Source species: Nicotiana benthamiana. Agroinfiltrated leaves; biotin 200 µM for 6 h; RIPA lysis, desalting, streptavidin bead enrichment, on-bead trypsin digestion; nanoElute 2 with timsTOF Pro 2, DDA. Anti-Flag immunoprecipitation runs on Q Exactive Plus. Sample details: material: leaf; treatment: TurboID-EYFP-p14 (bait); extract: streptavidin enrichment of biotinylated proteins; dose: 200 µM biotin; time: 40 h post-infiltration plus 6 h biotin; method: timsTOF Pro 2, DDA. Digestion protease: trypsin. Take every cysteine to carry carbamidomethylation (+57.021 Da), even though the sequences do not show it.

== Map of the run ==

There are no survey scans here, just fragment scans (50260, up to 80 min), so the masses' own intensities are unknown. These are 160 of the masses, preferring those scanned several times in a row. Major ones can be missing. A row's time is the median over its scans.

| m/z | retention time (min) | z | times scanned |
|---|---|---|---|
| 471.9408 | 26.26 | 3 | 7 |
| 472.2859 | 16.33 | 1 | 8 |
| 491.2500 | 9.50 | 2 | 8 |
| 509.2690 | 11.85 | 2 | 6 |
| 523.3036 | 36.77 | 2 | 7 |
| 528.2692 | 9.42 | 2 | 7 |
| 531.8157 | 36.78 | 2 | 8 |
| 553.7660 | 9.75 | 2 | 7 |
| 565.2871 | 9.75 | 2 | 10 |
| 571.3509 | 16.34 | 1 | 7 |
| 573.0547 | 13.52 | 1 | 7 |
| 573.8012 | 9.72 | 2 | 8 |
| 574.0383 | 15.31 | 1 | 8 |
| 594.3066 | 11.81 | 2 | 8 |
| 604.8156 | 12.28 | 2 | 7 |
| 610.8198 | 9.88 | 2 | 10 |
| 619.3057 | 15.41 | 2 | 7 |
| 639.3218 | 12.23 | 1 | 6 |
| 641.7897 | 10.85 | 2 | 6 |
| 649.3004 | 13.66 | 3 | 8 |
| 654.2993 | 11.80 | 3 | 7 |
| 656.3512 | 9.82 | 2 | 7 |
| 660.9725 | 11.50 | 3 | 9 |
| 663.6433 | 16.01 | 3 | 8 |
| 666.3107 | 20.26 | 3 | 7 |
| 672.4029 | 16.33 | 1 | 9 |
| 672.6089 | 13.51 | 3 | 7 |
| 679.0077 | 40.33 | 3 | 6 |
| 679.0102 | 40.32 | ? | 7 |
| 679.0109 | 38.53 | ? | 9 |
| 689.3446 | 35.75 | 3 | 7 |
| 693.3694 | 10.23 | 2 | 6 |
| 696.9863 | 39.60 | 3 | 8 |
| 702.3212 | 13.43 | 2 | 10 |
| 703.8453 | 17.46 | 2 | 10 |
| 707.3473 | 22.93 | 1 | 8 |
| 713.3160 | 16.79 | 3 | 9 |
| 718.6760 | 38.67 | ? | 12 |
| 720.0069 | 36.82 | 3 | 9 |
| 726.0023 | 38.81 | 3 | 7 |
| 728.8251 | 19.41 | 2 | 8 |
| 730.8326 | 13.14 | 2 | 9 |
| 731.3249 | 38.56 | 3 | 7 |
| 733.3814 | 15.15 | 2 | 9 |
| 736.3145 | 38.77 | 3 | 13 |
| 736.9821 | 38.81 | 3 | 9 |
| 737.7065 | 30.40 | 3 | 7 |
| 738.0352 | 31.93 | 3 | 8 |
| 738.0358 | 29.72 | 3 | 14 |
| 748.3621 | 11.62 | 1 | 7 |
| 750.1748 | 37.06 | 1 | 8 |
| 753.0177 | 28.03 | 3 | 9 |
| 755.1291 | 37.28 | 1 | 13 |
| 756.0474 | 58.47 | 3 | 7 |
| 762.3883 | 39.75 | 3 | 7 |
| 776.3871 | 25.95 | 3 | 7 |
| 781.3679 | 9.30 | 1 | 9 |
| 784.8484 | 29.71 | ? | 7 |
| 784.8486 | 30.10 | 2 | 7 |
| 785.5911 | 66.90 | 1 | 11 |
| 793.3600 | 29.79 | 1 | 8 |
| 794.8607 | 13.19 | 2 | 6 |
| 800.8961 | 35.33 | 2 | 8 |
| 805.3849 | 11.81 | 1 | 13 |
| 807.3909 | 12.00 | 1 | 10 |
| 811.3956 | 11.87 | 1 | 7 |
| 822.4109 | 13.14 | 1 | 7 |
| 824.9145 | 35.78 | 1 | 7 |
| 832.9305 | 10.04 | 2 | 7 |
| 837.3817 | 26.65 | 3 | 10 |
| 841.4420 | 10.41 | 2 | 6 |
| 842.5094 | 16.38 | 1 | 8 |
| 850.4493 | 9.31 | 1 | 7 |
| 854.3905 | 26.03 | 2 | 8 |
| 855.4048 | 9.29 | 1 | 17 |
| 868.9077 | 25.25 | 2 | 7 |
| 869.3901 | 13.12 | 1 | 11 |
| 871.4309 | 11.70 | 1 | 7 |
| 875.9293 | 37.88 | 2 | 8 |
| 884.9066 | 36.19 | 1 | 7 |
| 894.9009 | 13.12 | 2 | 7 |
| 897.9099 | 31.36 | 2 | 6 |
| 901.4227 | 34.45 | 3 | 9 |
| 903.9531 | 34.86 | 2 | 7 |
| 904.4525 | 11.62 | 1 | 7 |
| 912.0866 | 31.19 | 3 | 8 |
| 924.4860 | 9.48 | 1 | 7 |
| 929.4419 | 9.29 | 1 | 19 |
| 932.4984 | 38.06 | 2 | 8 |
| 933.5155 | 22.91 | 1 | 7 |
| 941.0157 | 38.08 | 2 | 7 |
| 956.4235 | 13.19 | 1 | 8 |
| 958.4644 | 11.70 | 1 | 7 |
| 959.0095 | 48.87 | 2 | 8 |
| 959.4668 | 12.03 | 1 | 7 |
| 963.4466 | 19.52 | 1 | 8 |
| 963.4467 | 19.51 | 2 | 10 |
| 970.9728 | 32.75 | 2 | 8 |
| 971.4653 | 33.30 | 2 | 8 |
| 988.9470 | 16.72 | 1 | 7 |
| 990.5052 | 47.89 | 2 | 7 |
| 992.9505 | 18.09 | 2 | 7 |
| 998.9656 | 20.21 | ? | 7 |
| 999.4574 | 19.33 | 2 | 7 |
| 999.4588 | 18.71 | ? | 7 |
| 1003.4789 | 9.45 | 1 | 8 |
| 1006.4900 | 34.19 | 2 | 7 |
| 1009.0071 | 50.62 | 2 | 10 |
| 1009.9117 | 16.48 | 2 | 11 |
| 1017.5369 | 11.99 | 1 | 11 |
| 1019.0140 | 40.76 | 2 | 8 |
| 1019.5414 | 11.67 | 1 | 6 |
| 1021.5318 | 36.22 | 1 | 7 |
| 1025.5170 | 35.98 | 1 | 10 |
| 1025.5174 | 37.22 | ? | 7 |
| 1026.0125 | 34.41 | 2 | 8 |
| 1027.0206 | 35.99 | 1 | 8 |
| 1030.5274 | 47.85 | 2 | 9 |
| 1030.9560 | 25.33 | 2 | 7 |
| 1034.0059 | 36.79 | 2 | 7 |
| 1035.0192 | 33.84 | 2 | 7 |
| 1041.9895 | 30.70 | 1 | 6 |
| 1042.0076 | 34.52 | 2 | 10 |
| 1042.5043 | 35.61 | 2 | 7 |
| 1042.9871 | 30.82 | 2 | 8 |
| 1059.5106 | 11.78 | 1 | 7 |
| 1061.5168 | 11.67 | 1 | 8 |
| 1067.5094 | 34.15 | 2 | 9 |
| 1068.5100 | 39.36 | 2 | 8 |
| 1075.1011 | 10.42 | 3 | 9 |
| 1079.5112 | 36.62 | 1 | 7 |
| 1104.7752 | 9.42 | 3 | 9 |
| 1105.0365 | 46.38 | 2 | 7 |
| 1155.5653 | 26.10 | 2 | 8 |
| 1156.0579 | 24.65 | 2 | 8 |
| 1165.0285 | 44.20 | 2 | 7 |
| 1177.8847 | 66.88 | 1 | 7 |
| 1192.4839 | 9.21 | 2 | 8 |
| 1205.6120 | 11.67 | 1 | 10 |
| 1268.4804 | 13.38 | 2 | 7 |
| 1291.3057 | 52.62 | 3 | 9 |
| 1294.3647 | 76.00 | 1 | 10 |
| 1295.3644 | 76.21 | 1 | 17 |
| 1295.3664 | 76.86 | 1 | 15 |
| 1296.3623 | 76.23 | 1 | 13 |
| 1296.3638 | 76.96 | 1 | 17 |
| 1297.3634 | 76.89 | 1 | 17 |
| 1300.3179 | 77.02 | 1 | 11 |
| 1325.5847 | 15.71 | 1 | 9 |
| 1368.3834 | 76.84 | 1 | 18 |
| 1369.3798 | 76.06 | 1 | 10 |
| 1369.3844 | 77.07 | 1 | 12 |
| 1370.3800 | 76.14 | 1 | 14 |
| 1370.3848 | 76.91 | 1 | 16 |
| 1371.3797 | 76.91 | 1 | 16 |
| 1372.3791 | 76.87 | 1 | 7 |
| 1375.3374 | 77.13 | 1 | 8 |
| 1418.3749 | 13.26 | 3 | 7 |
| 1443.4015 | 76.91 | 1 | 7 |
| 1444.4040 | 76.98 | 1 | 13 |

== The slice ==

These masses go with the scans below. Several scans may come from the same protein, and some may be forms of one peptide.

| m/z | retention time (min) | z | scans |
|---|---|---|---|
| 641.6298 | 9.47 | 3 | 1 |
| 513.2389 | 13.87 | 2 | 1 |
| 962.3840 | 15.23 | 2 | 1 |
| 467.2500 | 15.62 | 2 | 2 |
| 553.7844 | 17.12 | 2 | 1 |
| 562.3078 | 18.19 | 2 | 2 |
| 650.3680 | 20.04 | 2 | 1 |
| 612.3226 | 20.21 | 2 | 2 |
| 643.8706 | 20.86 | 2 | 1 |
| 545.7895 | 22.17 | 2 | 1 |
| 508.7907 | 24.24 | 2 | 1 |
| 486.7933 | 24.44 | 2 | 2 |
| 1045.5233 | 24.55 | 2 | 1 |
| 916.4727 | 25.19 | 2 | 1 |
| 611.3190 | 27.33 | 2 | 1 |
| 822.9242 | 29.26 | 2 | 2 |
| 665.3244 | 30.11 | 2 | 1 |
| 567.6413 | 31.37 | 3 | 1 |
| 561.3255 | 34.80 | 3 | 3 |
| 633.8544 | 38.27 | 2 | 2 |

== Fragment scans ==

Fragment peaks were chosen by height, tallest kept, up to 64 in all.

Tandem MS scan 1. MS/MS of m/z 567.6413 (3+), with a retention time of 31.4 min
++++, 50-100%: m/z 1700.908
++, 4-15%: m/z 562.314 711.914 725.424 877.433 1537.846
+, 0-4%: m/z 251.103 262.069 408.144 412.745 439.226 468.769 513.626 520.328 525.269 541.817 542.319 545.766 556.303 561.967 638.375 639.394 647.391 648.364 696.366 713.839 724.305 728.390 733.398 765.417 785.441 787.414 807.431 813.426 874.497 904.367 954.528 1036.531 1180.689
Annotated peaks: 251.103 is a(2) | 408.144 is b(3) | 412.745 is y(7)(2+) | 439.226 is b(7)(2+) | 561.967 is prec-NH3(3+) | 638.375 is y(5) | 647.391 is y(11)(2+) | 711.914 is y(12)(2+) | 725.424 is y(6) | 877.433 is b(7) | 1180.689 is y(10) | 1537.846 is y(13) | 1700.908 is prec
Best candidate: YDEIVKEVSSYLKK (99%)
Source protein: Elongation factor 1-alpha (P43643, Nicotiana tabacum)

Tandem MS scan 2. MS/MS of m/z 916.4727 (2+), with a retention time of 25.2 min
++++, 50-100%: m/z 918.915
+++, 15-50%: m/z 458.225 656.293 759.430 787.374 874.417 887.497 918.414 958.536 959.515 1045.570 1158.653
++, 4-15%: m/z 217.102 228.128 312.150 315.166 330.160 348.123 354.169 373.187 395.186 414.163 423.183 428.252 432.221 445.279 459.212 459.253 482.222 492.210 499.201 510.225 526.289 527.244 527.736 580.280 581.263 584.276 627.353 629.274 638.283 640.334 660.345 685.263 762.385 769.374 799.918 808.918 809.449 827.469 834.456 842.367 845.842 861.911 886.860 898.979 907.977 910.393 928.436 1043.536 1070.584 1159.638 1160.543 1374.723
Annotated peaks: 312.150 is b(3)-NH3 | 315.166 is y(3)-NH3 | 428.252 is y(4)-NH3 | 445.279 is y(4) | 458.225 is b(4) | 459.212 is internal-LESE | 527.244 is b(5)-H2O | 656.293 is b(6)-H2O | 759.430 is y(7) | 769.374 is b(7)-H2O | 787.374 is b(7) | 799.918 is y(15)-H2O(2+) | 808.918 is y(15)(2+) | 874.417 is b(8) | 887.497 is y(8) | 907.977 is prec-NH3(2+) | 928.436 is b(9)-NH3 | 958.536 is y(9) | 1045.570 is y(10) | 1158.653 is y(11) | 1160.543 is b(11) | 1374.723 is y(13)
Best candidate: SQLESELSAQSQVLNAK (99%)
Source protein: Protein GRIP isoform X1 (LOC107804362, A0A1S4B481, Nicotiana tabacum)

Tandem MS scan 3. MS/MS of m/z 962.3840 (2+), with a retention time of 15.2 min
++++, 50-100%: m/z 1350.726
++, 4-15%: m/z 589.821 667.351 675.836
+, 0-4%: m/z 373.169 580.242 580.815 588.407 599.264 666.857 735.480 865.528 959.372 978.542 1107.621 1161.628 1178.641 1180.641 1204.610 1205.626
Annotated peaks: nothing assigned
Best candidate: unassigned

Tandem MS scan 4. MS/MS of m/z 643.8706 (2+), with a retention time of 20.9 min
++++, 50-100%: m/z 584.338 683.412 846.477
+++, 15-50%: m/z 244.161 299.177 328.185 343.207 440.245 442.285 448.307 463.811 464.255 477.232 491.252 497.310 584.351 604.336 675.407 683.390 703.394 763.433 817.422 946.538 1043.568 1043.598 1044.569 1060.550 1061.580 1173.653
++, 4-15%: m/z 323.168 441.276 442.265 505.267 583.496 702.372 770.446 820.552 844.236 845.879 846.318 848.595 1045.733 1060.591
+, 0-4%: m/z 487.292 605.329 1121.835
Annotated peaks: 244.161 is y(2) | 328.185 is internal-LDV | 441.276 is b(4) | 477.232 is internal-DVYV | 487.292 is y(4) | 491.252 is internal-LDVY | 584.338 is y(5) | 604.336 is b(5) | 675.407 is a(6) | 683.412 is y(6) | 703.394 is b(6) | 846.477 is y(7) | 1043.568 is b(9) | 1044.569 is b(9) 13C | 1060.550 is y(9) | 1173.653 is y(10)
Best candidate: ILDVYVPKDPK (99%)
Source protein: RNA-binding protein Musashi homolog 2 isoform X1 (LOC104234800, A0A1U7XAP8, Nicotiana sylvestris)

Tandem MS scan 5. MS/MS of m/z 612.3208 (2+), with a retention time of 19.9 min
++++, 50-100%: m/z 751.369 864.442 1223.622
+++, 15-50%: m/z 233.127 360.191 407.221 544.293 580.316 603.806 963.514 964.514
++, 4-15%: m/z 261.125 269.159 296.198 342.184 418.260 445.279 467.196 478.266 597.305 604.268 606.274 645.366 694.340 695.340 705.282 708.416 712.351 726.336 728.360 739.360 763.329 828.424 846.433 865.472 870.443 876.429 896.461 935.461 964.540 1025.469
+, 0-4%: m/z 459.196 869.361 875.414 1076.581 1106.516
Annotated peaks: 261.125 is b(2) | 296.198 is b(3)-CH4SO | 342.184 is b(3)-H2O | 360.191 is b(3) | 407.221 is y(3) | 478.266 is y(4) | 580.316 is prec-CH4SO(2+) | 603.806 is prec-NH3(2+) | 694.340 is y(6) | 728.360 is b(7)-H2O | 751.369 is y(7) | 846.433 is y(8)-H2O | 864.442 is y(8) | 896.461 is b(9)-H2O | 963.514 is y(9) | 964.514 is y(9) 13C | 1076.581 is y(10) | 1223.622 is prec
Best candidate: M[+15.9949]LVIGSEAPYK (99%)
Source protein: Elongation factor 1-gamma 2-like isoform X2 (LOC104224913, A0A1U7W8J3, Nicotiana sylvestris)

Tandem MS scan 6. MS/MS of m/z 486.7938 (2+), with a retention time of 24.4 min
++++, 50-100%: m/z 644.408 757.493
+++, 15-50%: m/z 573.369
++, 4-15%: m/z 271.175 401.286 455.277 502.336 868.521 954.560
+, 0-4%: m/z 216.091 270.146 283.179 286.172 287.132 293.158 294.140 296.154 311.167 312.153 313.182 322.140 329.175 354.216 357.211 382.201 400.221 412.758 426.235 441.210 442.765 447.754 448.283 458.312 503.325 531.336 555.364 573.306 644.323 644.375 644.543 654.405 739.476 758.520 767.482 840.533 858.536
Annotated peaks: 271.175 is y(2)-NH3 | 287.132 is b(3) | 357.211 is internal-ALAT | 382.201 is b(4)-H2O | 400.221 is b(4) | 401.286 is y(3) | 502.336 is y(4) | 555.364 is y(5)-H2O | 573.369 is y(5) | 739.476 is y(7)-H2O | 757.493 is y(7)
Best candidate: QSALATLIR (98%)
Source protein: ATP-dependent DNA helicase (LOC107824487, A0A1S4D022, Nicotiana tabacum)

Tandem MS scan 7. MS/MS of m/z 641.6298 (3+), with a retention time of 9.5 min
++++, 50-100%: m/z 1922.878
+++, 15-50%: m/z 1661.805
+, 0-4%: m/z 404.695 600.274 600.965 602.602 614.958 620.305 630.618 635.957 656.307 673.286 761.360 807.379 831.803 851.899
Annotated peaks: nothing assigned
Best candidate: not identified

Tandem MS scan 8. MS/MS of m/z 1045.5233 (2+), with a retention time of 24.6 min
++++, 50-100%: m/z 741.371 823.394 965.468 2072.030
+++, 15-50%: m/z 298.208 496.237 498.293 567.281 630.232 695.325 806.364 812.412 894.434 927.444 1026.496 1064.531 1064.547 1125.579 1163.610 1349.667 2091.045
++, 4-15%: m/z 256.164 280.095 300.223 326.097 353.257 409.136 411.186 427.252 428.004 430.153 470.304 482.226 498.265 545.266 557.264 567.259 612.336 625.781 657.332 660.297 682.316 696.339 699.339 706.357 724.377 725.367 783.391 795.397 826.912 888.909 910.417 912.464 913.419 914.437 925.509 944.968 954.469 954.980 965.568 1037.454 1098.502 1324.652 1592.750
Annotated peaks: 298.208 is b(3) | 427.252 is internal-ILAE | 430.153 is internal-NEAD | 496.237 is y(4) | 498.293 is b(5) | 567.281 is y(5) | 612.336 is b(6) | 695.325 is y(6) | 741.371 is b(7) | 795.397 is b(8)-NH3 | 806.364 is y(7)-NH3 | 812.412 is b(8) | 823.394 is y(7) | 894.434 is y(8) | 910.417 is b(9)-NH3 | 927.444 is b(9) | 944.968 is y(18)-NH3(2+) | 965.468 is y(9) | 1026.496 is b(10) | 1064.531 is y(10) | 1125.579 is b(11) | 1163.610 is y(11) | 1349.667 is y(13) | 1592.750 is y(15)
Best candidate: AILAENEADVVAAQQAGYEK (99%)
Source protein: Delta-1-pyrroline-5-carboxylate synthase (LOC104222627, A0A1U7WD69, Nicotiana sylvestris)

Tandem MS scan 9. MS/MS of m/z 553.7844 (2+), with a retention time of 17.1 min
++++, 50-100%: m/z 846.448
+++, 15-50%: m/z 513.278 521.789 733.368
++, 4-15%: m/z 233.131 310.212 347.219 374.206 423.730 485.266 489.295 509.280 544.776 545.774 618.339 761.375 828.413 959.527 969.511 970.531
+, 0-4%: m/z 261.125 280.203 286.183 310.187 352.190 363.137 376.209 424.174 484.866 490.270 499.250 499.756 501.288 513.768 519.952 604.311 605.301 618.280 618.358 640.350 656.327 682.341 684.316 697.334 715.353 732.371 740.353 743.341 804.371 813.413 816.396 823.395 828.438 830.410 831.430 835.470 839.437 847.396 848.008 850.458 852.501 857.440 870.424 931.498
Annotated peaks: 233.131 is a(2) | 261.125 is b(2) | 286.183 is y(2)-NH3 | 310.212 is b(3)-CH4SO | 374.206 is b(3) | 423.730 is y(6)(2+) | 489.295 is y(3) | 521.789 is prec-CH4SO(2+) | 544.776 is prec-H2O(2+) | 618.280 is b(5) | 618.339 is y(4) | 715.353 is y(5)-H2O | 733.368 is y(5) | 804.371 is b(6) | 828.438 is y(6)-H2O | 846.448 is y(6) | 959.527 is y(7)
Best candidate: M[+15.9949]ILDEWKR (99%)
Source protein: Elongation factor 1-gamma 2-like isoform X2 (LOC104224913, A0A1U7W8J3, Nicotiana sylvestris)

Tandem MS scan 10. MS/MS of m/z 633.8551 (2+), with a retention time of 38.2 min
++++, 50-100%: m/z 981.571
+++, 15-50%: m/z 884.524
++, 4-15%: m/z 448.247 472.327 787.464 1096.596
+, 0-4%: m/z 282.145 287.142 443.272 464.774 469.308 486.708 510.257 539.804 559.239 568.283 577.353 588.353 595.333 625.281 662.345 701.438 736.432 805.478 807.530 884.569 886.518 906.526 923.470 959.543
Annotated peaks: 282.145 is internal-PPS | 472.327 is y(4) | 510.257 is internal-PPSLD | 539.804 is y(10)-H2O(2+) | 662.345 is b(7)-H2O | 787.464 is y(7) | 884.524 is y(8) | 981.571 is y(9) | 1096.596 is y(10)
Best candidate: GIDPPSLDILAR (90%)
Source protein: T-complex protein 1 subunit zeta-like isoform X1 (LOC104238847, A0A1U7XPS8, Nicotiana sylvestris)

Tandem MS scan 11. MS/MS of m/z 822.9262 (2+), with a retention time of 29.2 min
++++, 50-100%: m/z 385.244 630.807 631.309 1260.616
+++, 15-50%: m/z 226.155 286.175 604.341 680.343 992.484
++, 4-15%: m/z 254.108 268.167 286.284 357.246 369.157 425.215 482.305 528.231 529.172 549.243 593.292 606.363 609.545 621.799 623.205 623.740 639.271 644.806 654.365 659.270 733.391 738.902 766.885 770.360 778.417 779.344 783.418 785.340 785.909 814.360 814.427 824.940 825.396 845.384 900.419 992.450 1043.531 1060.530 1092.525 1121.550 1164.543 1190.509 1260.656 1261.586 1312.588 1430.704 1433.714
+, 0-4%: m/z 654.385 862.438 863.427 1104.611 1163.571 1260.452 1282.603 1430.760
Annotated peaks: 268.167 is b(3)-H2O | 286.175 is b(3) | 385.244 is b(4) | 482.305 is b(5) | 528.231 is internal-PATEE | 604.341 is y(5) | 621.799 is y(11)-H2O(2+) | 630.807 is y(11)(2+) | 654.385 is b(7) | 680.343 is y(12)(2+) | 733.391 is y(6) | 783.418 is b(8) | 814.427 is prec-NH3(2+) | 862.438 is y(7) | 1092.525 is y(9) | 1163.571 is y(10) | 1260.616 is y(11) | 1430.704 is y(13)
Best candidate: ITAVPATEEEIWGTK (99%)
Source protein: Stem-specific protein TSJT1 (LOC104216878, A0A1U7VTR5, Nicotiana sylvestris)

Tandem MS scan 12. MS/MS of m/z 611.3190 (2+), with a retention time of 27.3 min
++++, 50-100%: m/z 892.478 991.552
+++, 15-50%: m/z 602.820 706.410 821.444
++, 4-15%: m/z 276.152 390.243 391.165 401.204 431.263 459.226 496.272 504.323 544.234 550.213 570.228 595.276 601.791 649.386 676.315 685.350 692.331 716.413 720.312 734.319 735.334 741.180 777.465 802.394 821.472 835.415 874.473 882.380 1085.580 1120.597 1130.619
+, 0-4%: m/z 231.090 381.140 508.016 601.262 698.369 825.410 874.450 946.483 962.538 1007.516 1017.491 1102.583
Annotated peaks: 276.152 is y(2) | 401.204 is b(4) | 431.263 is internal-GFIL | 496.272 is y(9)(2+) | 602.820 is prec-NH3(2+) | 649.386 is y(5) | 706.410 is y(6) | 720.312 is b(7) | 821.444 is y(7) | 874.473 is y(8)-H2O | 892.478 is y(8) | 946.483 is b(9) | 991.552 is y(9) | 1102.583 is y(10)-H2O | 1120.597 is y(10)
Best candidate: TEVADGFILEK (99%)
Source protein: Delta-1-pyrroline-5-carboxylate synthase (LOC104222627, A0A1U7WD69, Nicotiana sylvestris)

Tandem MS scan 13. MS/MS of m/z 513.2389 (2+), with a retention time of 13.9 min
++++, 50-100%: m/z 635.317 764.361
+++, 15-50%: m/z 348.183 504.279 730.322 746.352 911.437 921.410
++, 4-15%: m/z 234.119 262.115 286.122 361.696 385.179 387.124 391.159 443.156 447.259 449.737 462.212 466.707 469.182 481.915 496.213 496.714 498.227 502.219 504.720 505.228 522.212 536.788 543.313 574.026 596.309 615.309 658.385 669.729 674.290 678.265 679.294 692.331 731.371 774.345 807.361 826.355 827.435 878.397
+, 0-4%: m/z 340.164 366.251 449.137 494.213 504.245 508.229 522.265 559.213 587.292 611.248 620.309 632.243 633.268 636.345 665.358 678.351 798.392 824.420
Annotated peaks: 262.115 is b(2) | 348.183 is y(3) | 391.159 is b(3) | 447.259 is y(4) | 504.279 is y(5) | 504.720 is prec-NH3(2+) | 522.212 is b(4) | 635.317 is y(6) | 746.352 is y(7)-H2O | 764.361 is y(7) | 911.437 is y(8)
Best candidate: NFEMGVSNK (99%)
Source protein: Elongation factor 1-gamma 2-like isoform X2 (LOC104224913, A0A1U7W8J3, Nicotiana sylvestris)

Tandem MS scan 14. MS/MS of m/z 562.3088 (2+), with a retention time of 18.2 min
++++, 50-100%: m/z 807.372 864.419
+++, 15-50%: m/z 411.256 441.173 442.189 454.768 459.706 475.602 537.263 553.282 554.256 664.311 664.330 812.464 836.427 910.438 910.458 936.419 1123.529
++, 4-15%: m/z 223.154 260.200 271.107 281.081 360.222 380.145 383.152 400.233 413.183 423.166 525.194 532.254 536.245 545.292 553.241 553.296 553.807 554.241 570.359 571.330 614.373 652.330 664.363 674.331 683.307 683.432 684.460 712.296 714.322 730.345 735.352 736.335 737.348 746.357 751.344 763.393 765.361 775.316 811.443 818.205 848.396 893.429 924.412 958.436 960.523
Annotated peaks: 260.200 is y(2) | 423.166 is b(4)-H2O | 441.173 is b(4) | 536.245 is b(5)-H2O | 553.296 is prec-H2O(2+) | 554.256 is b(5) | 570.359 is y(5) | 765.361 is b(7) | 836.427 is a(8) | 864.419 is b(8)
Best candidate: DTSHLPNVLK (45%); else DTSHIPNVLK (45%)
Source protein: Lipid phosphate phosphatase gamma, chloroplastic (LOC104237486, A0A1U7XGD9, Nicotiana sylvestris)

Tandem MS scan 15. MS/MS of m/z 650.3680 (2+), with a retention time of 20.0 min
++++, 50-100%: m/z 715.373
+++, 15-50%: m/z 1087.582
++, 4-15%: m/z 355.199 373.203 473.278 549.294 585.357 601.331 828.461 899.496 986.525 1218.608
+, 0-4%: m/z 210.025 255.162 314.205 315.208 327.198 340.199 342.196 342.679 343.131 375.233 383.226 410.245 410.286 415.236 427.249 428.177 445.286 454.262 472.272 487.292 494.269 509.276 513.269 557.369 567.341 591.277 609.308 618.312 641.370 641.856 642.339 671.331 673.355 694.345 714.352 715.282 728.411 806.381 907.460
Annotated peaks: 314.205 is b(3) | 355.199 is internal-PGTV | 383.226 is b(4)-H2O | 454.262 is b(5)-H2O | 472.272 is b(5) | 557.369 is a(6) | 567.341 is b(6)-H2O | 585.357 is b(6) | 618.312 is y(6) | 641.370 is prec-H2O(2+) | 641.856 is prec-NH3(2+) | 715.373 is y(7) | 828.461 is y(8) | 899.496 is y(9) | 986.525 is y(10) | 1087.582 is y(11)
Best candidate: VITSAIPGTVGER (99%)
Source protein: Delta-1-pyrroline-5-carboxylate synthase (LOC104222627, A0A1U7WD69, Nicotiana sylvestris)

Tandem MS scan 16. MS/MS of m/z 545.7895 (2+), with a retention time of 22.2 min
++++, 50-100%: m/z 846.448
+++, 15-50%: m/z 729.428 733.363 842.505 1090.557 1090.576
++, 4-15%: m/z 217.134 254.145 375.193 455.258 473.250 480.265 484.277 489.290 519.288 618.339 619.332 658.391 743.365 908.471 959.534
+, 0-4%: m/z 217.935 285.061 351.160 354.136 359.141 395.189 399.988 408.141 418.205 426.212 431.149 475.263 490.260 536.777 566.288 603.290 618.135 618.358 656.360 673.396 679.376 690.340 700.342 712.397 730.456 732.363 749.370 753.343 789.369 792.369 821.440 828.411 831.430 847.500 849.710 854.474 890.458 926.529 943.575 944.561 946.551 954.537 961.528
Against scan 9, the neutral mass is about 15.99 Da lighter. Shared peaks include scan 9's y(3), y(4), y(5), y(6) and y(7).
Annotated peaks: 217.134 is a(2) | 473.250 is b(4) | 480.265 is y(7)(2+) | 489.290 is y(3) | 536.777 is prec-H2O(2+) | 618.339 is y(4) | 733.363 is y(5) | 846.448 is y(6) | 959.534 is y(7) | 1090.576 is prec
Best candidate: MILDEWKR (99%)
Source protein: Elongation factor 1-gamma 2-like isoform X2 (LOC104224913, A0A1U7W8J3, Nicotiana sylvestris)

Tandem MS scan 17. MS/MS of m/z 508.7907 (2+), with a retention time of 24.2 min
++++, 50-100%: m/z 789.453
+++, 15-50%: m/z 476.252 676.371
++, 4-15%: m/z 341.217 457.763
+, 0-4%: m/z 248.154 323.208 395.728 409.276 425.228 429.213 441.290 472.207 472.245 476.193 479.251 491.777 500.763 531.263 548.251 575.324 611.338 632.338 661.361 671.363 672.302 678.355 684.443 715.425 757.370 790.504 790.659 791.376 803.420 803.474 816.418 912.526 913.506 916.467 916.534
Annotated peaks: 323.208 is b(3)-H2O | 341.217 is b(3) | 429.213 is internal-TVPM | 476.252 is y(4) | 575.324 is y(5) | 676.371 is y(6) | 789.453 is y(7)
Best candidate: NIITVPMTK (80%)
Source protein: Small ribosomal subunit protein uS5c (LOC104236721, A0A1U7XA87, Nicotiana sylvestris), if the peptide is right

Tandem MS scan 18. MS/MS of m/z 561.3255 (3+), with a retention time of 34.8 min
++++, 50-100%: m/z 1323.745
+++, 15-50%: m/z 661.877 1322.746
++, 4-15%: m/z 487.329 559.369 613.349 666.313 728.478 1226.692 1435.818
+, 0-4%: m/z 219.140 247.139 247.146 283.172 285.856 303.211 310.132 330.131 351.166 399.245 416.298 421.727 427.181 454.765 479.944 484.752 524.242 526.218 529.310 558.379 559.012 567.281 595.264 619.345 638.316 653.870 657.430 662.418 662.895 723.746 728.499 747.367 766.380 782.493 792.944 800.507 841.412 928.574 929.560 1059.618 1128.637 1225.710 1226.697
Annotated peaks: 247.146 is b(2) | 303.211 is y(2) | 330.131 is internal-AEE | 416.298 is y(3) | 427.181 is internal-PAEE | 487.329 is y(4) | 529.310 is y(10)(2+) | 558.379 is y(5) | 613.349 is y(12)(2+) | 657.430 is y(6) | 661.877 is y(13)(2+) | 728.478 is y(7) | 782.493 is y(8)-NH3 | 928.574 is y(9) | 1128.637 is y(11) | 1225.710 is y(12) | 1322.746 is y(13) | 1435.818 is y(14)
Best candidate: VFIPPAEEAAVAALKR (99%)
Source protein: Elongation factor 1-gamma 2-like isoform X2 (LOC104224913, A0A1U7W8J3, Nicotiana sylvestris)

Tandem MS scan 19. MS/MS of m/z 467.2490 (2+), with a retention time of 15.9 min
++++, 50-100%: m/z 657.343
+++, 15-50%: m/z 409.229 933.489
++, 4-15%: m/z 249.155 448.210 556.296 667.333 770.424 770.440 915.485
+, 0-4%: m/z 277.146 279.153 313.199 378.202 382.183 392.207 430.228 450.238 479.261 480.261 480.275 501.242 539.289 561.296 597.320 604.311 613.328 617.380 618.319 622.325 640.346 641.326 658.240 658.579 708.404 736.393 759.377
Annotated peaks: 249.155 is a(2) | 378.202 is b(3) | 382.183 is internal-FPH | 392.207 is y(3)-NH3 | 409.229 is y(3) | 556.296 is y(4) | 604.311 is b(5)-H2O | 622.325 is b(5) | 657.343 is y(5) | 759.377 is b(6) | 770.424 is y(6) | 933.489 is prec
Best candidate: YLTFPHR (99%)
Source protein: Small ribosomal subunit protein uS5c (LOC104236721, A0A1U7XA87, Nicotiana sylvestris)

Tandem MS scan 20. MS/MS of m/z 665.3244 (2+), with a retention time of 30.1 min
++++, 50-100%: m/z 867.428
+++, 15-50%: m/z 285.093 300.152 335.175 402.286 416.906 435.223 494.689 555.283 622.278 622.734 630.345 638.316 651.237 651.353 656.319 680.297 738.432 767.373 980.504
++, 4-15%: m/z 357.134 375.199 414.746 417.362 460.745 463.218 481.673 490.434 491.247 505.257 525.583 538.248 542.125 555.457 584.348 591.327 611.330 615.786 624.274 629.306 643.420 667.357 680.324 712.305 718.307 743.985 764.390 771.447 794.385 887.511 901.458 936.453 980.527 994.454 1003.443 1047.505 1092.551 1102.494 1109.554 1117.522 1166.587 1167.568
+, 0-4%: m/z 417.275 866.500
Annotated peaks: 375.199 is y(3) | 435.223 is a(4) | 463.218 is b(4) | 555.283 is y(9)(2+) | 651.353 is y(5) | 656.319 is prec-H2O(2+) | 867.428 is y(7) | 980.504 is y(8) | 1109.554 is y(9) | 1166.587 is y(10)
Best candidate: YGEITDLYMPK (99%)
Source protein: RNA-binding protein Musashi homolog 2 isoform X1 (LOC104234800, A0A1U7XAP8, Nicotiana sylvestris)

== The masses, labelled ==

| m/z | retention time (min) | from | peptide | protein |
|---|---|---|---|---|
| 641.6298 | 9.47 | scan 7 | not assigned | - |
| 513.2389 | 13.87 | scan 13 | NFEMGVSNK | Elongation factor 1-gamma 2-like isoform X2 (A0A1U7W8J3) |
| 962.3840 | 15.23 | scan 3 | not assigned | - |
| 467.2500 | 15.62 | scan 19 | YLTFPHR | Small ribosomal subunit protein uS5c (A0A1U7XA87) |
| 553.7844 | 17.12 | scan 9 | M[+15.9949]ILDEWKR | Elongation factor 1-gamma 2-like isoform X2 (A0A1U7W8J3) |
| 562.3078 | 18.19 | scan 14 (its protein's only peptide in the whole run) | DTSHLPNVLK (I or L uncertain) | Lipid phosphate phosphatase gamma, chloroplastic (A0A1U7XGD9) (rests on one peptide) |
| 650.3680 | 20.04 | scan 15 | VITSAIPGTVGER | Delta-1-pyrroline-5-carboxylate synthase (A0A1U7WD69) |
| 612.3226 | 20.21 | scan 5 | M[+15.9949]LVIGSEAPYK | Elongation factor 1-gamma 2-like isoform X2 (A0A1U7W8J3) |
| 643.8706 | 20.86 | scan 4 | ILDVYVPKDPK | RNA-binding protein Musashi homolog 2 isoform X1 (A0A1U7XAP8) |
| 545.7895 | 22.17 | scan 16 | MILDEWKR | Elongation factor 1-gamma 2-like isoform X2 (A0A1U7W8J3) |
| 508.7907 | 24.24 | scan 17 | NIITVPMTK (uncertain) | Small ribosomal subunit protein uS5c (A0A1U7XA87), if the peptide is right |
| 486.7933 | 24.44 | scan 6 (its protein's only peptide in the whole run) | QSALATLIR | ATP-dependent DNA helicase (A0A1S4D022) (rests on one peptide) |
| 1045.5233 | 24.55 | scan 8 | AILAENEADVVAAQQAGYEK | Delta-1-pyrroline-5-carboxylate synthase (A0A1U7WD69) |
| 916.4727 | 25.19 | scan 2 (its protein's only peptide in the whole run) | SQLESELSAQSQVLNAK | Protein GRIP isoform X1 (A0A1S4B481) (rests on one peptide) |
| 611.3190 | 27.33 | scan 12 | TEVADGFILEK | Delta-1-pyrroline-5-carboxylate synthase (A0A1U7WD69) |
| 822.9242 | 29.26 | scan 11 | ITAVPATEEEIWGTK | Stem-specific protein TSJT1 (A0A1U7VTR5) |
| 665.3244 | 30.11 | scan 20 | YGEITDLYMPK | RNA-binding protein Musashi homolog 2 isoform X1 (A0A1U7XAP8) |
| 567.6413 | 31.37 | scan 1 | YDEIVKEVSSYLKK | Elongation factor 1-alpha (P43643) |
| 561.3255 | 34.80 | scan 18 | VFIPPAEEAAVAALKR | Elongation factor 1-gamma 2-like isoform X2 (A0A1U7W8J3) |
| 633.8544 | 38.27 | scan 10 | GIDPPSLDILAR | T-complex protein 1 subunit zeta-like isoform X1 (A0A1U7XPS8) |

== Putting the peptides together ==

- Scans 4 and 20: 2 peptides of RNA-binding protein Musashi homolog 2 isoform X1 (LOC104234800, A0A1U7XAP8, Nicotiana sylvestris). These scans cover residues 115-125 and 254-264 of its 366 residues.
- Scans 5, 9, 13, 16 and 18: 4 peptides of Elongation factor 1-gamma 2-like isoform X2 (LOC104224913, A0A1U7W8J3, Nicotiana sylvestris). These scans cover residues 33-41, 121-136, 269-276 and 343-353 of its 417 residues.
- Scans 8, 12 and 15: 3 peptides of Delta-1-pyrroline-5-carboxylate synthase (LOC104222627, A0A1U7WD69, Nicotiana sylvestris). These scans cover residues 334-353, 390-400 and 451-463 of its 719 residues.